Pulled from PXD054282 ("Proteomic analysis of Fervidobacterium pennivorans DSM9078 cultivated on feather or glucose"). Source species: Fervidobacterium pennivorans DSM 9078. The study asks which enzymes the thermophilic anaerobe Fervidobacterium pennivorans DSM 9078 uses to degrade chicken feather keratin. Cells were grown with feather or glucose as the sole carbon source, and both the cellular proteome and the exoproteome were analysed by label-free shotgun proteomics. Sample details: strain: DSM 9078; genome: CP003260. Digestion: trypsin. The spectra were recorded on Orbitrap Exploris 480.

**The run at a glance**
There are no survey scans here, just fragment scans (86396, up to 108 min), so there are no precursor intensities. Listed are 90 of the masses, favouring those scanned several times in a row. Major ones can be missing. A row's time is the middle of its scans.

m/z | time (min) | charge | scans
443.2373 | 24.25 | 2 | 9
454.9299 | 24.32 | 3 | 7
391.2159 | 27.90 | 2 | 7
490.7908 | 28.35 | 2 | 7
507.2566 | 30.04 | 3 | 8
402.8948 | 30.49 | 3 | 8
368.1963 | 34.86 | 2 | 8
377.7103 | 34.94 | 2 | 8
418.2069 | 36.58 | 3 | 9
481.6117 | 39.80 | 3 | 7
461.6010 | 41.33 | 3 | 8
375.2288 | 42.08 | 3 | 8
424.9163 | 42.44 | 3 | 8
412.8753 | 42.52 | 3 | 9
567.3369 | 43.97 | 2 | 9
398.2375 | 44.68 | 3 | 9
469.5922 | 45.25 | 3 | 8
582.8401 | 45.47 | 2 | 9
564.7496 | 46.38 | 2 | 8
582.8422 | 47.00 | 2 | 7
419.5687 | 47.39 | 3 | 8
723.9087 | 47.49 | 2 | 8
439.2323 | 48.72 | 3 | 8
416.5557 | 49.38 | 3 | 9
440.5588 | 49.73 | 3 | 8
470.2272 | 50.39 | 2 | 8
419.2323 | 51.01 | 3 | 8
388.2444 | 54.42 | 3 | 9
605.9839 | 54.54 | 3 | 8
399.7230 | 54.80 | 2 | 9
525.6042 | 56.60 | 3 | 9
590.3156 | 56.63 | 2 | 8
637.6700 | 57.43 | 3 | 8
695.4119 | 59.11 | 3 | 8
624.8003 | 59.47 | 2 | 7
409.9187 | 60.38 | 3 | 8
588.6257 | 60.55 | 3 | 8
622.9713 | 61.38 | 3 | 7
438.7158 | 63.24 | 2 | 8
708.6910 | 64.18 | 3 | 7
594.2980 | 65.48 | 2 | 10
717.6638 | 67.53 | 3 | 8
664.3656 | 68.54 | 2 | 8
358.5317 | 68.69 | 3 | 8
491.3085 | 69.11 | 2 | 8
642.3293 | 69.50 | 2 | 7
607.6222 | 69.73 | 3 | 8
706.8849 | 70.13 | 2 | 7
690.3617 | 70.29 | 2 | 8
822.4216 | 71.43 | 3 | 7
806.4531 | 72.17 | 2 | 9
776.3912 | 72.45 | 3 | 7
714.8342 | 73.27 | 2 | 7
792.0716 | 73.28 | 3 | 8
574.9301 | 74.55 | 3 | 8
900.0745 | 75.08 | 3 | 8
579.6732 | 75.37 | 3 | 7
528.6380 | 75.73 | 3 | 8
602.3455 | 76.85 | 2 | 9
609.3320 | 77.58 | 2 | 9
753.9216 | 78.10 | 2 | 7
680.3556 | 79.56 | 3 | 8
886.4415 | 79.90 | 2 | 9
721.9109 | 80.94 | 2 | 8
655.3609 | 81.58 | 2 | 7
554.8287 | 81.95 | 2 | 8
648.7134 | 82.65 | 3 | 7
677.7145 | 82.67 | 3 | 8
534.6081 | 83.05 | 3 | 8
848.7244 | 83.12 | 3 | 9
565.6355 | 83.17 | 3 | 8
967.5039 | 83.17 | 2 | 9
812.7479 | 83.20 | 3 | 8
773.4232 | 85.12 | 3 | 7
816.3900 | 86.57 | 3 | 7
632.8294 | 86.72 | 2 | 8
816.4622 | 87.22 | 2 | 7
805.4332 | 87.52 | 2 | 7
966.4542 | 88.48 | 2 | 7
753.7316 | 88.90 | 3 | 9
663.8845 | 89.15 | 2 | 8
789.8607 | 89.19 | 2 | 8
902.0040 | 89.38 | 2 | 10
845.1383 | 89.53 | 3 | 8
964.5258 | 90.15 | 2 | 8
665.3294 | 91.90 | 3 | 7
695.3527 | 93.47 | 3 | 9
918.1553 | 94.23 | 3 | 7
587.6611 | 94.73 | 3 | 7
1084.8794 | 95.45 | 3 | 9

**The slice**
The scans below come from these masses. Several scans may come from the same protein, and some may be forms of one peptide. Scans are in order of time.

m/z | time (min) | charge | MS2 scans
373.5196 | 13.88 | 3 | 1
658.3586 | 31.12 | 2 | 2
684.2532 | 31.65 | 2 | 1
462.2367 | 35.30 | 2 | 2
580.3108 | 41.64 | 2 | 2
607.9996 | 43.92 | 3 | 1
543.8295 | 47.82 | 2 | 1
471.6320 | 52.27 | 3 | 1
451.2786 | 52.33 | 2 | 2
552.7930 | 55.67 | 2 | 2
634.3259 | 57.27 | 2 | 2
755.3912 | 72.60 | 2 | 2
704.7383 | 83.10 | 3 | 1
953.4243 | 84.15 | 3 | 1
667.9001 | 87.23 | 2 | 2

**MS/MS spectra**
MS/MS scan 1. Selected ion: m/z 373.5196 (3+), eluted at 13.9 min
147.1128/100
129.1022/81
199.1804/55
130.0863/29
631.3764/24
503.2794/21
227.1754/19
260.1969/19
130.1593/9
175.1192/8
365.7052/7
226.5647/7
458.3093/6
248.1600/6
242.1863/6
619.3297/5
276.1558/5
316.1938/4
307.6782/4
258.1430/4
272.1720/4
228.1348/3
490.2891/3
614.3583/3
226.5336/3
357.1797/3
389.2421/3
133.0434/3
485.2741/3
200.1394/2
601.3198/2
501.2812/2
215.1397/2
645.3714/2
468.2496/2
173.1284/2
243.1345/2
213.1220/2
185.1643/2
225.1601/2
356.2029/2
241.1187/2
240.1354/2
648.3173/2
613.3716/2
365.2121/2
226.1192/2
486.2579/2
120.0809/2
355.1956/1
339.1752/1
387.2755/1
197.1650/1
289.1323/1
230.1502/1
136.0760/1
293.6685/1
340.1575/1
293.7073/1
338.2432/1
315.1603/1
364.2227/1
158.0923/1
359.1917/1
Fragment annotation: none
Candidate: not identified

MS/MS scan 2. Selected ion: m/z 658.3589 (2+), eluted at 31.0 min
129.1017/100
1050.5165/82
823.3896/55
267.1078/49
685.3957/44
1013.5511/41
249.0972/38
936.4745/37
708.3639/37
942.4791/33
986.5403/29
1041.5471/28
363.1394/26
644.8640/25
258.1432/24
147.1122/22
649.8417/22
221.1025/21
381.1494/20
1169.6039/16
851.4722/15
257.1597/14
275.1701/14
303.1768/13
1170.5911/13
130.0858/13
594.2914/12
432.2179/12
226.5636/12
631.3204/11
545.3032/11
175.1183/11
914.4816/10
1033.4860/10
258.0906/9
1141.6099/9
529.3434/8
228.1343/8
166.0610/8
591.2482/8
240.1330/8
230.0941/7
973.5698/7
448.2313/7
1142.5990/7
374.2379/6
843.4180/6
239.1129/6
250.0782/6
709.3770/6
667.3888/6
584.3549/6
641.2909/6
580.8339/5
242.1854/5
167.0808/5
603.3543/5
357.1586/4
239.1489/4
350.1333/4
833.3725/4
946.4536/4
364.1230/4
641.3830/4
Fragment annotation: y1-H2O at 129.1017, b6 at 685.3957, a9 at 1013.5511, b8 at 942.4791, b9 at 1041.5471, y2-NH3 at 258.1432, y1 at 147.1122, parent-NH3++ at 649.8417, b10 at 1169.6039, y2-H2O at 257.1597, y2 at 275.1701, y1-NH3 at 130.0858, y5 at 631.3204, a8 at 914.4816, a10 at 1141.6099, y3 at 374.2379, b6-H2O at 667.3888, b5 at 584.3549, internal PC[Carbamidomethyl]V at 357.1586
Candidate: RLNLSTPC[Carbamidomethyl]VQK 0.99
From: Response regulator consisting of a CheY-like receiver domain and a Fis-type HTH domain protein (Ferpe_0854, H9UBS6)

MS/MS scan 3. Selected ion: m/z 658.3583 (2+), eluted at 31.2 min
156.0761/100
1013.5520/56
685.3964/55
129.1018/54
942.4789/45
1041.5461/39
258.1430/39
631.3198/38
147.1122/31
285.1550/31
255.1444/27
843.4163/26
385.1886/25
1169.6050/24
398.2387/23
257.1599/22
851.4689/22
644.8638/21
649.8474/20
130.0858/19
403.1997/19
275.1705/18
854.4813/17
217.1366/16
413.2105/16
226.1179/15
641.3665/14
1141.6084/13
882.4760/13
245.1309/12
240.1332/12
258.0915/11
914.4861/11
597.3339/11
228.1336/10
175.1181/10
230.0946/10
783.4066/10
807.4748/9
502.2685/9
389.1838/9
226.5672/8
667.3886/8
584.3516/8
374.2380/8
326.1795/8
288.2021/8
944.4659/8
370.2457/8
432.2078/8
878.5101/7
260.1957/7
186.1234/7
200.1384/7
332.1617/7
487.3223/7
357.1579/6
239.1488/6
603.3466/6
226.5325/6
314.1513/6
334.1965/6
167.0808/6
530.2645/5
Same precursor as scan 2 and at about the same time. The peaks in common include scan 2's b6, b8, b9, b10, y1, y2, y3 and y5.
Fragment annotation: a9 at 1013.5520, b6 at 685.3964, y1-H2O at 129.1018, b8 at 942.4789, b9 at 1041.5461, y2-NH3 at 258.1430, y5 at 631.3198, y1 at 147.1122, b10 at 1169.6050, y2-H2O at 257.1599, parent-NH3++ at 649.8474, y1-NH3 at 130.0858, y2 at 275.1705, y10-H2O at 1141.6084, a8 at 914.4861, b6-H2O at 667.3886, b5 at 584.3516, y3 at 374.2380, internal PC[Carbamidomethyl]V at 357.1579, b6-H2O++ at 334.1965
Candidate: RLNLSTPC[Carbamidomethyl]VQK 0.99
From: Response regulator consisting of a CheY-like receiver domain and a Fis-type HTH domain protein (Ferpe_0854, H9UBS6)

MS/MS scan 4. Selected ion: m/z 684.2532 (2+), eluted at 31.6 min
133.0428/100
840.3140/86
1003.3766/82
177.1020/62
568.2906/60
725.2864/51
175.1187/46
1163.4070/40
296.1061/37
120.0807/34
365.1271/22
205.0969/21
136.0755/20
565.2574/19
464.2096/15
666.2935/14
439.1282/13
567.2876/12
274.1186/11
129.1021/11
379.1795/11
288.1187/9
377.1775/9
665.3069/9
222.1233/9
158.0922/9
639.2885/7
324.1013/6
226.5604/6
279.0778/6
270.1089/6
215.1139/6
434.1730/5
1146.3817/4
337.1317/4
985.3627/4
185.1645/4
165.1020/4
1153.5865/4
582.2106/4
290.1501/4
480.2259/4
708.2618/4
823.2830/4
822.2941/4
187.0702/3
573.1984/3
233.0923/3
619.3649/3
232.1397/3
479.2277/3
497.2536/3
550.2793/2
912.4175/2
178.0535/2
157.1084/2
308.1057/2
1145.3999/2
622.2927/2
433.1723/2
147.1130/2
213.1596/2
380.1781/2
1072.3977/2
Fragment annotation: C(cam) immonium at 133.0428, y7 at 840.3140, y8 at 1003.3766, a2 at 177.1020, y6 at 725.2864, y1 at 175.1187, y9 at 1163.4070, internal C[Carbamidomethyl]Y-CO at 296.1061, F immonium at 120.0807, b3 at 365.1271, b2 at 205.0969, Y immonium at 136.0755, y5 at 565.2574, y4 at 464.2096, internal C[Carbamidomethyl]YD at 439.1282, y3 at 377.1775, y1-NH3 at 158.0922, internal C[Carbamidomethyl]Y at 324.1013, y9-NH3 at 1146.3817, a3 at 337.1317, y8-H2O at 985.3627, y9++ at 582.2106, y6-NH3 at 708.2618, y7-NH3 at 823.2830, y9-H2O++ at 573.1984, y1-H2O at 157.1084, internal FC[Carbamidomethyl] at 308.1057, y9-H2O at 1145.3999
Candidate: GFC[Carbamidomethyl]YDC[Carbamidomethyl]TSSDR 0.99
From: Response regulator consisting of a CheY-like receiver domain and a Fis-type HTH domain protein (Ferpe_0854, H9UBS6)

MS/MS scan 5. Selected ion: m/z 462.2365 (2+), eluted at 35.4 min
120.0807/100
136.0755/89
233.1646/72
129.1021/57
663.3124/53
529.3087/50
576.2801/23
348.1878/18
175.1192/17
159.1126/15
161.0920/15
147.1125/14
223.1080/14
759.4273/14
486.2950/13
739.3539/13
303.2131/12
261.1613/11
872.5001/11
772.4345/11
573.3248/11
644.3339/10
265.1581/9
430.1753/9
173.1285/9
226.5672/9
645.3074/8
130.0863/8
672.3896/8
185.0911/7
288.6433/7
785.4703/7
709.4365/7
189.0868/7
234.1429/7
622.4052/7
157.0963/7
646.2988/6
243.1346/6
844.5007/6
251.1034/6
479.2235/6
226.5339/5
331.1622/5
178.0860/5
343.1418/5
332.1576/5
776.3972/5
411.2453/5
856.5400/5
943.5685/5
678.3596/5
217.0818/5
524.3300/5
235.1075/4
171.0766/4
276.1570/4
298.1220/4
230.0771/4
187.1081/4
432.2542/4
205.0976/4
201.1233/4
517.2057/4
Fragment annotation: F immonium at 120.0807, a2 at 233.1646, y1-H2O at 129.1021, y6 at 663.3124, b5 at 576.2801, b3 at 348.1878, y1 at 147.1125, b2 at 261.1613, internal SPMN at 430.1753, y6-H2O at 645.3074, y1-NH3 at 130.0863, y5++ at 288.6433, y2 at 234.1429, y6-NH3 at 646.2988, y4 at 479.2235, y3-NH3 at 331.1622, internal PMN at 343.1418, y6++ at 332.1576, y7 at 776.3972
Candidate: FISPMNSK 0.99
From: Response regulator consisting of a CheY-like receiver domain and a Fis-type HTH domain protein (Ferpe_0854, H9UBS6)

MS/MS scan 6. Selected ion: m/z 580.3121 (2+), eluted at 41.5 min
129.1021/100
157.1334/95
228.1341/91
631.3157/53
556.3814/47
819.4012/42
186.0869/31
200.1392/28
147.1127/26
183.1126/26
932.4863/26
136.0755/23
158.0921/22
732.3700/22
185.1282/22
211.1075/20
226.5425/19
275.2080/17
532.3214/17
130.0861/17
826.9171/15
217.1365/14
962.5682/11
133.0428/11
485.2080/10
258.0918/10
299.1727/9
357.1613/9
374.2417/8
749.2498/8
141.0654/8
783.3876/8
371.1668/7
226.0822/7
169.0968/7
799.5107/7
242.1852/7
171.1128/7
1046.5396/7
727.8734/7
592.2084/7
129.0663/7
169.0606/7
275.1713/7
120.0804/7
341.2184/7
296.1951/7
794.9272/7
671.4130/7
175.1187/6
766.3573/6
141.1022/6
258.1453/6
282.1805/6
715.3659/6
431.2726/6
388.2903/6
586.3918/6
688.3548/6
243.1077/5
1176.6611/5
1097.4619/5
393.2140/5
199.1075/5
Relative to scan 3, the neutral mass is about 156.09 Da lighter. The peaks in common include that scan's y1, y2 and y3.
Fragment annotation: y1-H2O at 129.1021, b2 at 228.1341, y7 at 819.4012, a2 at 200.1392, y1 at 147.1127, y8 at 932.4863, y6 at 732.3700, b2-NH3 at 211.1075, y1-NH3 at 130.0861, C(cam) immonium at 133.0428, internal PC[Carbamidomethyl]V at 357.1613, y3 at 374.2417, y2 at 275.1713, b3 at 341.2184, y2-NH3 at 258.1453
Candidate: LNLSTPC[Carbamidomethyl]VQK 0.99
From: Response regulator consisting of a CheY-like receiver domain and a Fis-type HTH domain protein (Ferpe_0854, H9UBS6)

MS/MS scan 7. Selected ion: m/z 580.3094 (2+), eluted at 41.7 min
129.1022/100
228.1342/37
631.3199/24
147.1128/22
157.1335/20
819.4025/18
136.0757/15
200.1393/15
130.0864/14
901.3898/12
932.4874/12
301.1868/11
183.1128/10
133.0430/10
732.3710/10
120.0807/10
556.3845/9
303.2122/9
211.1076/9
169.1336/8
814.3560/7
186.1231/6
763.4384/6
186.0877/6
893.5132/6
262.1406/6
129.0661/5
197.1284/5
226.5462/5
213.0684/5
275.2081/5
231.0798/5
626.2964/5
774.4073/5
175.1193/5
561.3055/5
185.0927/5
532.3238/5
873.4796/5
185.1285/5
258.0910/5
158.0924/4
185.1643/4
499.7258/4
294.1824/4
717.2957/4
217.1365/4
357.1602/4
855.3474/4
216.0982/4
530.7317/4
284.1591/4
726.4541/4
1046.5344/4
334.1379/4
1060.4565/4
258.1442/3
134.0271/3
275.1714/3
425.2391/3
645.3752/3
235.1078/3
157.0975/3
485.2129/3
The same precursor as scan 6 and at about the same time. The peaks in common include that scan's b2, y1, y2, y6, y7 and y8.
Fragment annotation: y1-H2O at 129.1022, b2 at 228.1342, y5 at 631.3199, y1 at 147.1128, y7 at 819.4025, a2 at 200.1393, y1-NH3 at 130.0864, y8 at 932.4874, C(cam) immonium at 133.0430, y6 at 732.3710, b2-NH3 at 211.1076, internal PC[Carbamidomethyl]V at 357.1602, y9 at 1046.5344, y2-NH3 at 258.1442, y2 at 275.1714
Candidate: LNLSTPC[Carbamidomethyl]VQK 0.99
From: Response regulator consisting of a CheY-like receiver domain and a Fis-type HTH domain protein (Ferpe_0854, H9UBS6)

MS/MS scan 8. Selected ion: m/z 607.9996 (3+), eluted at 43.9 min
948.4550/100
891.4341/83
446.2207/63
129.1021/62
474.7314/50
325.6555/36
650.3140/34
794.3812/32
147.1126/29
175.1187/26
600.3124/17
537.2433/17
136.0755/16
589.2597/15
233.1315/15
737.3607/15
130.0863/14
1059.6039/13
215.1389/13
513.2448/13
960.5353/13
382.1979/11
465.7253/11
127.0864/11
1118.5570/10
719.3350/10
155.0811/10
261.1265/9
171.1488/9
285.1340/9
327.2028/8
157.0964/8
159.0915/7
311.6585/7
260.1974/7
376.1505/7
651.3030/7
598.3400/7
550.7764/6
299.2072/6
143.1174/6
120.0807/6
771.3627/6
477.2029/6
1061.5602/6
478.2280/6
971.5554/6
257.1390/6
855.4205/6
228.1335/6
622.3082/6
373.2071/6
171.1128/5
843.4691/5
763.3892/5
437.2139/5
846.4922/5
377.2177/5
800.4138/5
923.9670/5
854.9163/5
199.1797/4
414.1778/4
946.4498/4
Fragment annotation: y1-H2O at 129.1021, b5++ at 325.6555, y1 at 147.1126, y1-NH3 at 130.0863, y9 at 1059.6039, b4 at 513.2448, y8 at 960.5353, b6++ at 382.1979, b2 at 285.1340, internal IVN at 327.2028, y2 at 260.1974, F immonium at 120.0807, a2 at 257.1390, b6 at 763.3892, y7 at 846.4922, b3 at 414.1778
Candidate: HFEVHIVNSKEELLK 0.99
From: Response regulator consisting of a CheY-like receiver domain and a Fis-type HTH domain protein (Ferpe_0854, H9UBS6)

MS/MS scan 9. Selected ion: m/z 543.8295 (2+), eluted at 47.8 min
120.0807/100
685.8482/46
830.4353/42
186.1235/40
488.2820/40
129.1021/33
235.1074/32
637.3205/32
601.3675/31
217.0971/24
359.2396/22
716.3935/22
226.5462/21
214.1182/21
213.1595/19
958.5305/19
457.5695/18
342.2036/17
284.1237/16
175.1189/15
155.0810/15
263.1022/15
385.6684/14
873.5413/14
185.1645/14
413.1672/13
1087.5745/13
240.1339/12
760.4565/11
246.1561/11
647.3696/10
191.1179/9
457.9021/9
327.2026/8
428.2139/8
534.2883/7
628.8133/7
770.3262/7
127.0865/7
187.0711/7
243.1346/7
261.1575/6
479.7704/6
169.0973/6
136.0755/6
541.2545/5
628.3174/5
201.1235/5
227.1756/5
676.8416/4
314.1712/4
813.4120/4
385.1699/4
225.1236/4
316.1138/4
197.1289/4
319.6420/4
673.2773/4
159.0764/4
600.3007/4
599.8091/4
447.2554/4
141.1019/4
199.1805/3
Fragment annotation: a2 at 186.1235, y1-H2O at 129.1021, b2 at 214.1182, y8 at 873.5413, y7 at 760.4565, y6 at 647.3696, b3 at 327.2026, y5 at 534.2883, y2 at 261.1575, y4 at 447.2554
Candidate: NVIIISSVNK 0.90
From: Response regulator consisting of a CheY-like receiver domain and a Fis-type HTH domain protein (Ferpe_0854, H9UBS6)

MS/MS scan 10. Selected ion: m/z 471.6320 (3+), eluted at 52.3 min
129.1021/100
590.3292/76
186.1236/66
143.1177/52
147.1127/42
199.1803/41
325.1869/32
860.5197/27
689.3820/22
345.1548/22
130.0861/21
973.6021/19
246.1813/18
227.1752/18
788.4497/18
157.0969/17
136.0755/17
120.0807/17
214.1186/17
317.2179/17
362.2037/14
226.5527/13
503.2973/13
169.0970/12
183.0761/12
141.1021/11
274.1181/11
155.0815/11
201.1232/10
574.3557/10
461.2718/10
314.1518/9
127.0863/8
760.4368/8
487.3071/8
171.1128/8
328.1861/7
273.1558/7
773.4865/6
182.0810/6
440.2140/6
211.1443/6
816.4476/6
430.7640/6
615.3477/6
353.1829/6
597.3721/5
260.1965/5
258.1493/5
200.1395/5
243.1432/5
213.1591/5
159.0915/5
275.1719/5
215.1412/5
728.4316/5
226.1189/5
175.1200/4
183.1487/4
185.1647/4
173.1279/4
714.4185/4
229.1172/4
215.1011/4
Relative to scan 9, this peptide measures about 326.23 Da heavier. Recurring here: scan 9's b2. Shifted by that mass: scan 9's y4 to 773.4865 (y7 here), y5 to 860.5197 (y8 here), y6 to 973.6021 (y9 here).
Fragment annotation: y1-H2O at 129.1021, a2 at 186.1236, y1 at 147.1127, y8 at 860.5197, y1-NH3 at 130.0861, y9 at 973.6021, y2 at 246.1813, b2 at 214.1186, y9++ at 487.3071, y7 at 773.4865, y8++ at 430.7640, y3++ at 173.1279
Candidate: NVIIISSVNKVVK 0.99
From: Response regulator consisting of a CheY-like receiver domain and a Fis-type HTH domain protein (Ferpe_0854, H9UBS6)

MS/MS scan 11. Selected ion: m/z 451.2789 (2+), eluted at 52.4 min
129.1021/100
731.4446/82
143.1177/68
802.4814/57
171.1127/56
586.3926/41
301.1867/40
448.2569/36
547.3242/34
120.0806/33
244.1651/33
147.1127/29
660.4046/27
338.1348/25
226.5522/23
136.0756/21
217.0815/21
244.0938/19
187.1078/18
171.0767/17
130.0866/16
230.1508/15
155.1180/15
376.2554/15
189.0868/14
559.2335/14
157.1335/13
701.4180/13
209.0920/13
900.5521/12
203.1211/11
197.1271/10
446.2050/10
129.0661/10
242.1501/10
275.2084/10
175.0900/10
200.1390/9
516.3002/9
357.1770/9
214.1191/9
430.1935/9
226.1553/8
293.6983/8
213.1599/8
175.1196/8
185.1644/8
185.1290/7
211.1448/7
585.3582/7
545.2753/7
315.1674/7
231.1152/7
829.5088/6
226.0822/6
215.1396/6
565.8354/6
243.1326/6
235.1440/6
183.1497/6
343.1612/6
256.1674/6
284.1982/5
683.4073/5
Fragment annotation: y1-H2O at 129.1021, y7 at 731.4446, a2 at 143.1177, y8 at 802.4814, b2 at 171.1127, y3 at 301.1867, y4 at 448.2569, y5 at 547.3242, F immonium at 120.0806, y2 at 244.1651, y1 at 147.1127, y6 at 660.4046, y1-NH3 at 130.0866, internal AI-CO at 157.1335, b3 at 242.1501, y2-H2O at 226.1553, internal IV at 213.1599, internal IV-CO at 185.1644, internal AI at 185.1290, internal AAI at 256.1674, internal AIV at 284.1982
Candidate: VAAIVFGPK 0.99
From: Response regulator consisting of a CheY-like receiver domain and a Fis-type HTH domain protein (Ferpe_0854, H9UBS6)

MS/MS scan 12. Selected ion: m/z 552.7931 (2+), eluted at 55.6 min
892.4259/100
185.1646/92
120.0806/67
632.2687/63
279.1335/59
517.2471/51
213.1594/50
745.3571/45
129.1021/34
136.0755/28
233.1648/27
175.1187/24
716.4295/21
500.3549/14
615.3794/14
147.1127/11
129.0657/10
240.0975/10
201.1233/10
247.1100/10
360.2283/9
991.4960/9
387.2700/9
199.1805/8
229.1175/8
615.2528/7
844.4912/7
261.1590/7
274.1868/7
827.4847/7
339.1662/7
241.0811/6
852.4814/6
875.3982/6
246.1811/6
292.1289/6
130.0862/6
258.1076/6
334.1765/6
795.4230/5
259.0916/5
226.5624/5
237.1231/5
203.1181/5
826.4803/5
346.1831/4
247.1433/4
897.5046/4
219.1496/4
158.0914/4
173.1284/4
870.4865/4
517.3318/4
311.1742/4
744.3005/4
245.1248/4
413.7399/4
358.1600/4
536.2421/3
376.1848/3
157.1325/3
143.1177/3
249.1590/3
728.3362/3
Fragment annotation: y8 at 892.4259, a2 at 185.1646, F immonium at 120.0806, y6 at 632.2687, y5 at 517.2471, b2 at 213.1594, y7 at 745.3571, internal FL-CO at 233.1648, y1 at 175.1187, internal LD-CO at 201.1233, b3 at 360.2283, y9 at 991.4960, internal LD at 229.1175, y6-NH3 at 615.2528, internal FL at 261.1590, y8-NH3 at 875.3982, y3 at 346.1831, internal VF at 247.1433, internal VF-CO at 219.1496, y1-NH3 at 158.0914, internal FLD at 376.1848, y7-NH3 at 728.3362
Candidate: LVFLDGNGNR 0.99
From: Response regulator consisting of a CheY-like receiver domain and a Fis-type HTH domain protein (Ferpe_0854, H9UBS6)
Probably co-isolated: EQVEEEAQTDLIVR, 3+, precursor 553.61. Ions: b2 at 258.1076, y2 at 274.1868, y3 at 387.2700, y4 at 500.3549, y5 at 615.3794, y6 at 716.4295, b6 at 744.3005, y7 at 844.4912

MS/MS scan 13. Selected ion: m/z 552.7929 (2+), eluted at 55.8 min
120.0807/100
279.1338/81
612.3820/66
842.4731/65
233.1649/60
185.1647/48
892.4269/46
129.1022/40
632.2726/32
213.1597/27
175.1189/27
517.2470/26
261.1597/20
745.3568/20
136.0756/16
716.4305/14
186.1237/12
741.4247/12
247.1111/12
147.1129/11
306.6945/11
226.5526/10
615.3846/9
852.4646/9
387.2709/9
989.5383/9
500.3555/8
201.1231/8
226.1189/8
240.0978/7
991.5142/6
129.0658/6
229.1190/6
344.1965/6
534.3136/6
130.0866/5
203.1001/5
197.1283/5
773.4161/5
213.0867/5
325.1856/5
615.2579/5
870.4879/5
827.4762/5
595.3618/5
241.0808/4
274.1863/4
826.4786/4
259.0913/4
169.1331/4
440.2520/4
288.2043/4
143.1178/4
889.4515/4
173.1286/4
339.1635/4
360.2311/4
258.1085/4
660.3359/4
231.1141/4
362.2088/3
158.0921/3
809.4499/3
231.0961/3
Same precursor as scan 12 and at about the same time. The peaks in common include that scan's b2, b3, y1, y5, y6, y7 and y8.
Fragment annotation: F immonium at 120.0807, a2 at 185.1647, y8 at 892.4269, y6 at 632.2726, b2 at 213.1597, y1 at 175.1189, y5 at 517.2470, y7 at 745.3568, b3 at 360.2311, y1-NH3 at 158.0921
Candidate: LVFLDGNGNR 0.99
From: Response regulator consisting of a CheY-like receiver domain and a Fis-type HTH domain protein (Ferpe_0854, H9UBS6)
Probably co-isolated: EQVEEEAQTDLIVR, 3+, precursor 553.61. Ions: b2 at 258.1085, y2 at 274.1863, y3 at 387.2709, y4 at 500.3555, b5 at 615.2579, y5 at 615.3846, y6 at 716.4305

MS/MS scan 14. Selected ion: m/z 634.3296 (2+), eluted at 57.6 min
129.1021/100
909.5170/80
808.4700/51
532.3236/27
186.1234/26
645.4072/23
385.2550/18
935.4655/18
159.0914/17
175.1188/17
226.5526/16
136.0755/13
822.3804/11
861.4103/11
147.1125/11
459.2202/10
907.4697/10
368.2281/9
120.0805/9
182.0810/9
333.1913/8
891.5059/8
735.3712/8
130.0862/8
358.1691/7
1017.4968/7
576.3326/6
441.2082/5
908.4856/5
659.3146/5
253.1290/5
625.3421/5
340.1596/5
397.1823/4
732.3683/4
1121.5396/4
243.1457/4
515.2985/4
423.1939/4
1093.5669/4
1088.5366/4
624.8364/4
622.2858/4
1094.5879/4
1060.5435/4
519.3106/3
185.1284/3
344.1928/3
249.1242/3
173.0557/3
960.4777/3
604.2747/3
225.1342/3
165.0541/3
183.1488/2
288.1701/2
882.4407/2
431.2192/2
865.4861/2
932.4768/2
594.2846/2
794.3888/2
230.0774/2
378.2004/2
Fragment annotation: y1-H2O at 129.1021, b7 at 935.4655, W immonium at 159.0914, Y immonium at 136.0755, b6 at 822.3804, y1 at 147.1125, a7 at 907.4697, y2 at 333.1913, y1-NH3 at 130.0862, b5 at 659.3146, b8 at 1121.5396, a6 at 794.3888
Candidate: MREELYLWK 0.70
From: Response regulator consisting of a CheY-like receiver domain and a Fis-type HTH domain protein (Ferpe_0854, H9UBS6), if the peptide is right
Probably co-isolated: DGGKTYIFPIR, 2+, precursor 633.84. Ions: b2 at 173.0557, y1 at 175.1188, b3 at 230.0774, b4 at 358.1691, y3 at 385.2550, b5 at 459.2202, y4 at 532.3236, b6 at 622.2858, y5 at 645.4072, y6 at 808.4700, y7 at 909.5170

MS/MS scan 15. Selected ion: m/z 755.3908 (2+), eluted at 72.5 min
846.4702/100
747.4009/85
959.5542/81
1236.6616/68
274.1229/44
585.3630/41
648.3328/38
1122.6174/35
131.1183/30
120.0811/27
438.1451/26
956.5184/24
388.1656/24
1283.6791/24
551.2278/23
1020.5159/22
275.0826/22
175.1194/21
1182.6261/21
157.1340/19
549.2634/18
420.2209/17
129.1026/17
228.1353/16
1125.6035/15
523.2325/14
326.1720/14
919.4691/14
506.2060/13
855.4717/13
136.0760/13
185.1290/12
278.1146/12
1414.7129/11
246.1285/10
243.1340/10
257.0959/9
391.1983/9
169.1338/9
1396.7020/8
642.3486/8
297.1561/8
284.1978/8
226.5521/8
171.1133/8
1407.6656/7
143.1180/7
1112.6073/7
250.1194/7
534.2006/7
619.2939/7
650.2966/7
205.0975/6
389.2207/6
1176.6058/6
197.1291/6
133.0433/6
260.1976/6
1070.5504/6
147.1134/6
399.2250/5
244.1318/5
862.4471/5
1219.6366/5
Fragment annotation: y8 at 846.4702, y7 at 747.4009, y9 at 959.5542, y11 at 1236.6616, b2 at 274.1229, y6 at 648.3328, y10 at 1122.6174, internal C[Carbamidomethyl]NY at 438.1451, b3 at 388.1656, b4 at 551.2278, internal C[Carbamidomethyl]N at 275.0826, y1 at 175.1194, y5 at 549.2634, y4 at 420.2209, a4 at 523.2325, Y immonium at 136.0760, internal NY at 278.1146, a2 at 246.1285, internal NYL at 391.1983, y12 at 1396.7020, internal NY-CO at 250.1194, b4-NH3 at 534.2006, C(cam) immonium at 133.0433, b7 at 862.4471, y11-NH3 at 1219.6366
Candidate: IC[Carbamidomethyl]NYLVVVESSAR 0.99
From: Response regulator consisting of a CheY-like receiver domain and a Fis-type HTH domain protein (Ferpe_0854, H9UBS6)
Probably co-isolated: GLLEVSGPVMTGPSSSHTLGALR, 3+, precursor 756.07. Ions: b2 at 171.1133, b3 at 284.1978, y11 at 1125.6035, y12 at 1182.6261, y13 at 1283.6791, y14 at 1414.7129

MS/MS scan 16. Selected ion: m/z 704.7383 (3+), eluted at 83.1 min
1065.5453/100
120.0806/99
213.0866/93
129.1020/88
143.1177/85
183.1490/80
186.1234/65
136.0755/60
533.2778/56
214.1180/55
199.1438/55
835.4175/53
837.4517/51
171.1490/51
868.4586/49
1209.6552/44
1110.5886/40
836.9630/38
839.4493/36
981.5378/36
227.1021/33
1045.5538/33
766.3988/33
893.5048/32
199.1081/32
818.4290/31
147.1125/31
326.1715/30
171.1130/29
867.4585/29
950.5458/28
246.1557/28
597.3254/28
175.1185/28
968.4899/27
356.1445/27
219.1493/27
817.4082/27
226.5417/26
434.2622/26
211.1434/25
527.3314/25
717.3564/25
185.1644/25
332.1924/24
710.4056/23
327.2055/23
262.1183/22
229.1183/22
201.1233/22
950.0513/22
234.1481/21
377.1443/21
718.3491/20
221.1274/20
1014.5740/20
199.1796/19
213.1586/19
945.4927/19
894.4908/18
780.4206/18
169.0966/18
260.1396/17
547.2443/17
Against scan 10, this peptide measures about 699.32 Da heavier. Recurring here: that scan's b2. Moved by the same mass, divided by the ion's charge: that scan's y2 to 945.4927 (y8 here), y8++ to 780.4206 (y14++ here), y9++ to 836.9630 (y15++ here).
Fragment annotation: a2 at 186.1234, b2 at 214.1180, y15++ at 836.9630, y16++ at 893.5048, y17++ M+1 at 950.5458, y2 at 246.1557, y1 at 175.1185, b7-NH3 at 710.4056, b3 at 327.2055, y17++ at 950.0513, y8 at 945.4927, y14++ at 780.4206
Candidate: NVIIISSVNKVVKDIEDAR 0.90
From: Response regulator consisting of a CheY-like receiver domain and a Fis-type HTH domain protein (Ferpe_0854, H9UBS6)

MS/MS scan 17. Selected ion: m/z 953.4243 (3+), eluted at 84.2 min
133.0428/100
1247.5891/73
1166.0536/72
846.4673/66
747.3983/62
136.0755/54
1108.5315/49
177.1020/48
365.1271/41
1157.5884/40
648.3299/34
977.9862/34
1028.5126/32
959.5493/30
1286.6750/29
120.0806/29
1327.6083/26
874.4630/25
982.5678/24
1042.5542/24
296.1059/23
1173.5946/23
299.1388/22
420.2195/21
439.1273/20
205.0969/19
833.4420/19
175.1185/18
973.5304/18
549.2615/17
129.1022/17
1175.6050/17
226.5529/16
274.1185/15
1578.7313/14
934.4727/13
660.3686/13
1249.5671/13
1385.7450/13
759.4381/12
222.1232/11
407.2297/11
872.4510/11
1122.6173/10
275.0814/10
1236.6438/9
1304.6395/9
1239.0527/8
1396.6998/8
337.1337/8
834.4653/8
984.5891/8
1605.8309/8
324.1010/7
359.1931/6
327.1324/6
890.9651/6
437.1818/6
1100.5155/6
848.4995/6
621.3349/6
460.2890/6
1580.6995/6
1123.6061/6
Against scan 15, this peptide measures about 1348.48 Da heavier. The peaks in common include that scan's y5, y6, y7, y8, y9, y10, y11 and y12.
Fragment annotation: C(cam) immonium at 133.0428, y21++ at 1247.5891, y20++ at 1166.0536, y8 at 846.4673, y7 at 747.3983, Y immonium at 136.0755, y19++ at 1108.5315, a2 at 177.1020, b3 at 365.1271, y6 at 648.3299, y17++ at 977.9862, y18++ at 1028.5126, y9 at 959.5493, F immonium at 120.0806, internal C[Carbamidomethyl]Y-CO at 296.1059, y4 at 420.2195, internal C[Carbamidomethyl]YD at 439.1273, b2 at 205.0969, y14++ at 833.4420, y1 at 175.1185, y5 at 549.2615, y16++ at 934.4727, y10 at 1122.6173, internal C[Carbamidomethyl]N at 275.0814, y11 at 1236.6438, y21-NH3++ at 1239.0527, y12 at 1396.6998, a3 at 337.1337, internal C[Carbamidomethyl]Y at 324.1010, y15++ at 890.9651
Candidate: GFC[Carbamidomethyl]YDC[Carbamidomethyl]TSSDRIC[Carbamidomethyl]NYLVVVESSAR 0.99
From: Response regulator consisting of a CheY-like receiver domain and a Fis-type HTH domain protein (Ferpe_0854, H9UBS6)
Probably co-isolated: STIGYVIMGLSSYKPYK, 2+, precursor 954.00. Ions: b4 at 359.1931, y3 at 407.2297, y7 at 872.4510, y9 at 1042.5542, y10 at 1173.5946, y11 at 1286.6750, y12 at 1385.7450, y14 at 1605.8309

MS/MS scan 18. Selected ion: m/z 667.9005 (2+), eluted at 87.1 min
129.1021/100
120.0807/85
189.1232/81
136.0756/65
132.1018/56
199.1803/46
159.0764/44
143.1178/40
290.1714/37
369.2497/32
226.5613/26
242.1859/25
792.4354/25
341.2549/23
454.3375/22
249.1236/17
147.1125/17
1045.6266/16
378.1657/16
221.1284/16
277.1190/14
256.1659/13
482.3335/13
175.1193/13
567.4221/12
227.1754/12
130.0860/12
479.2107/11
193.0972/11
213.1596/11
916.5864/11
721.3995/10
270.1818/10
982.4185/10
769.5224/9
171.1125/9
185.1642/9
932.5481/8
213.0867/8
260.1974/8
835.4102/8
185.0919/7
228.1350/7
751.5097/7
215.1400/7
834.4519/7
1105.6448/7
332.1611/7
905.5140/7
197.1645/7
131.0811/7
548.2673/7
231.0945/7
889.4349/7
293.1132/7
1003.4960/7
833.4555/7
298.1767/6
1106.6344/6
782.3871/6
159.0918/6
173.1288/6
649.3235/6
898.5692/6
Fragment annotation: F immonium at 120.0807, y2 at 189.1232, y1 at 132.1018, y3 at 290.1714, b2 at 242.1859, b3 at 341.2549, b4 at 454.3375, b9 at 1045.6266, internal TFE at 378.1657, b5 at 567.4221, internal TTFE at 479.2107, b8 at 916.5864, b7 at 769.5224, y2-H2O at 171.1125, b7-H2O at 751.5097, y5-H2O at 548.2673, y6-H2O at 649.3235, b8-H2O at 898.5692
Candidate: IKVILTTFETGL 0.99
From: Response regulator consisting of a CheY-like receiver domain and a Fis-type HTH domain protein (Ferpe_0854, H9UBS6)

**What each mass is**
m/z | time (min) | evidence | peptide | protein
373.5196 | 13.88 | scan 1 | unknown | -
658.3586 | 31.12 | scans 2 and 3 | RLNLSTPC[Carbamidomethyl]VQK | Response regulator consisting of a CheY-like receiver domain and a Fis-type HTH domain protein (H9UBS6)
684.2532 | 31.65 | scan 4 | GFC[Carbamidomethyl]YDC[Carbamidomethyl]TSSDR | Response regulator consisting of a CheY-like receiver domain and a Fis-type HTH domain protein (H9UBS6)
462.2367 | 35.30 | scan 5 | FISPMNSK | Response regulator consisting of a CheY-like receiver domain and a Fis-type HTH domain protein (H9UBS6)
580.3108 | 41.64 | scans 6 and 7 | LNLSTPC[Carbamidomethyl]VQK | Response regulator consisting of a CheY-like receiver domain and a Fis-type HTH domain protein (H9UBS6)
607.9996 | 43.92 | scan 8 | HFEVHIVNSKEELLK | Response regulator consisting of a CheY-like receiver domain and a Fis-type HTH domain protein (H9UBS6)
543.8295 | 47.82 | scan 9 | NVIIISSVNK | Response regulator consisting of a CheY-like receiver domain and a Fis-type HTH domain protein (H9UBS6)
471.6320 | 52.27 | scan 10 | NVIIISSVNKVVK | Response regulator consisting of a CheY-like receiver domain and a Fis-type HTH domain protein (H9UBS6)
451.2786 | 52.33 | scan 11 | VAAIVFGPK | Response regulator consisting of a CheY-like receiver domain and a Fis-type HTH domain protein (H9UBS6)
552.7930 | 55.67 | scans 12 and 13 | LVFLDGNGNR | Response regulator consisting of a CheY-like receiver domain and a Fis-type HTH domain protein (H9UBS6)
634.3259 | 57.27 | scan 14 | MREELYLWK (uncertain) | Response regulator consisting of a CheY-like receiver domain and a Fis-type HTH domain protein (H9UBS6), if the peptide is right
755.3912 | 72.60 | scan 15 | IC[Carbamidomethyl]NYLVVVESSAR | Response regulator consisting of a CheY-like receiver domain and a Fis-type HTH domain protein (H9UBS6)
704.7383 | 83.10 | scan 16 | NVIIISSVNKVVKDIEDAR | Response regulator consisting of a CheY-like receiver domain and a Fis-type HTH domain protein (H9UBS6)
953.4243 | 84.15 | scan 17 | GFC[Carbamidomethyl]YDC[Carbamidomethyl]TSSDRIC[Carbamidomethyl]NYLVVVESSAR | Response regulator consisting of a CheY-like receiver domain and a Fis-type HTH domain protein (H9UBS6)
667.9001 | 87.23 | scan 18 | IKVILTTFETGL | Response regulator consisting of a CheY-like receiver domain and a Fis-type HTH domain protein (H9UBS6)

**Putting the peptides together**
- Scans 2, 3, 4, 5, 6, 7, 8, 9, 10, 11, 12, 13, 15, 16, 17 and 18: 13 peptides of Response regulator consisting of a CheY-like receiver domain and a Fis-type HTH domain protein (Ferpe_0854, H9UBS6). These scans cover residues 25-39, 113-150, 155-197 and 202-213 of its 213 residues. Scan 14 may belong here too.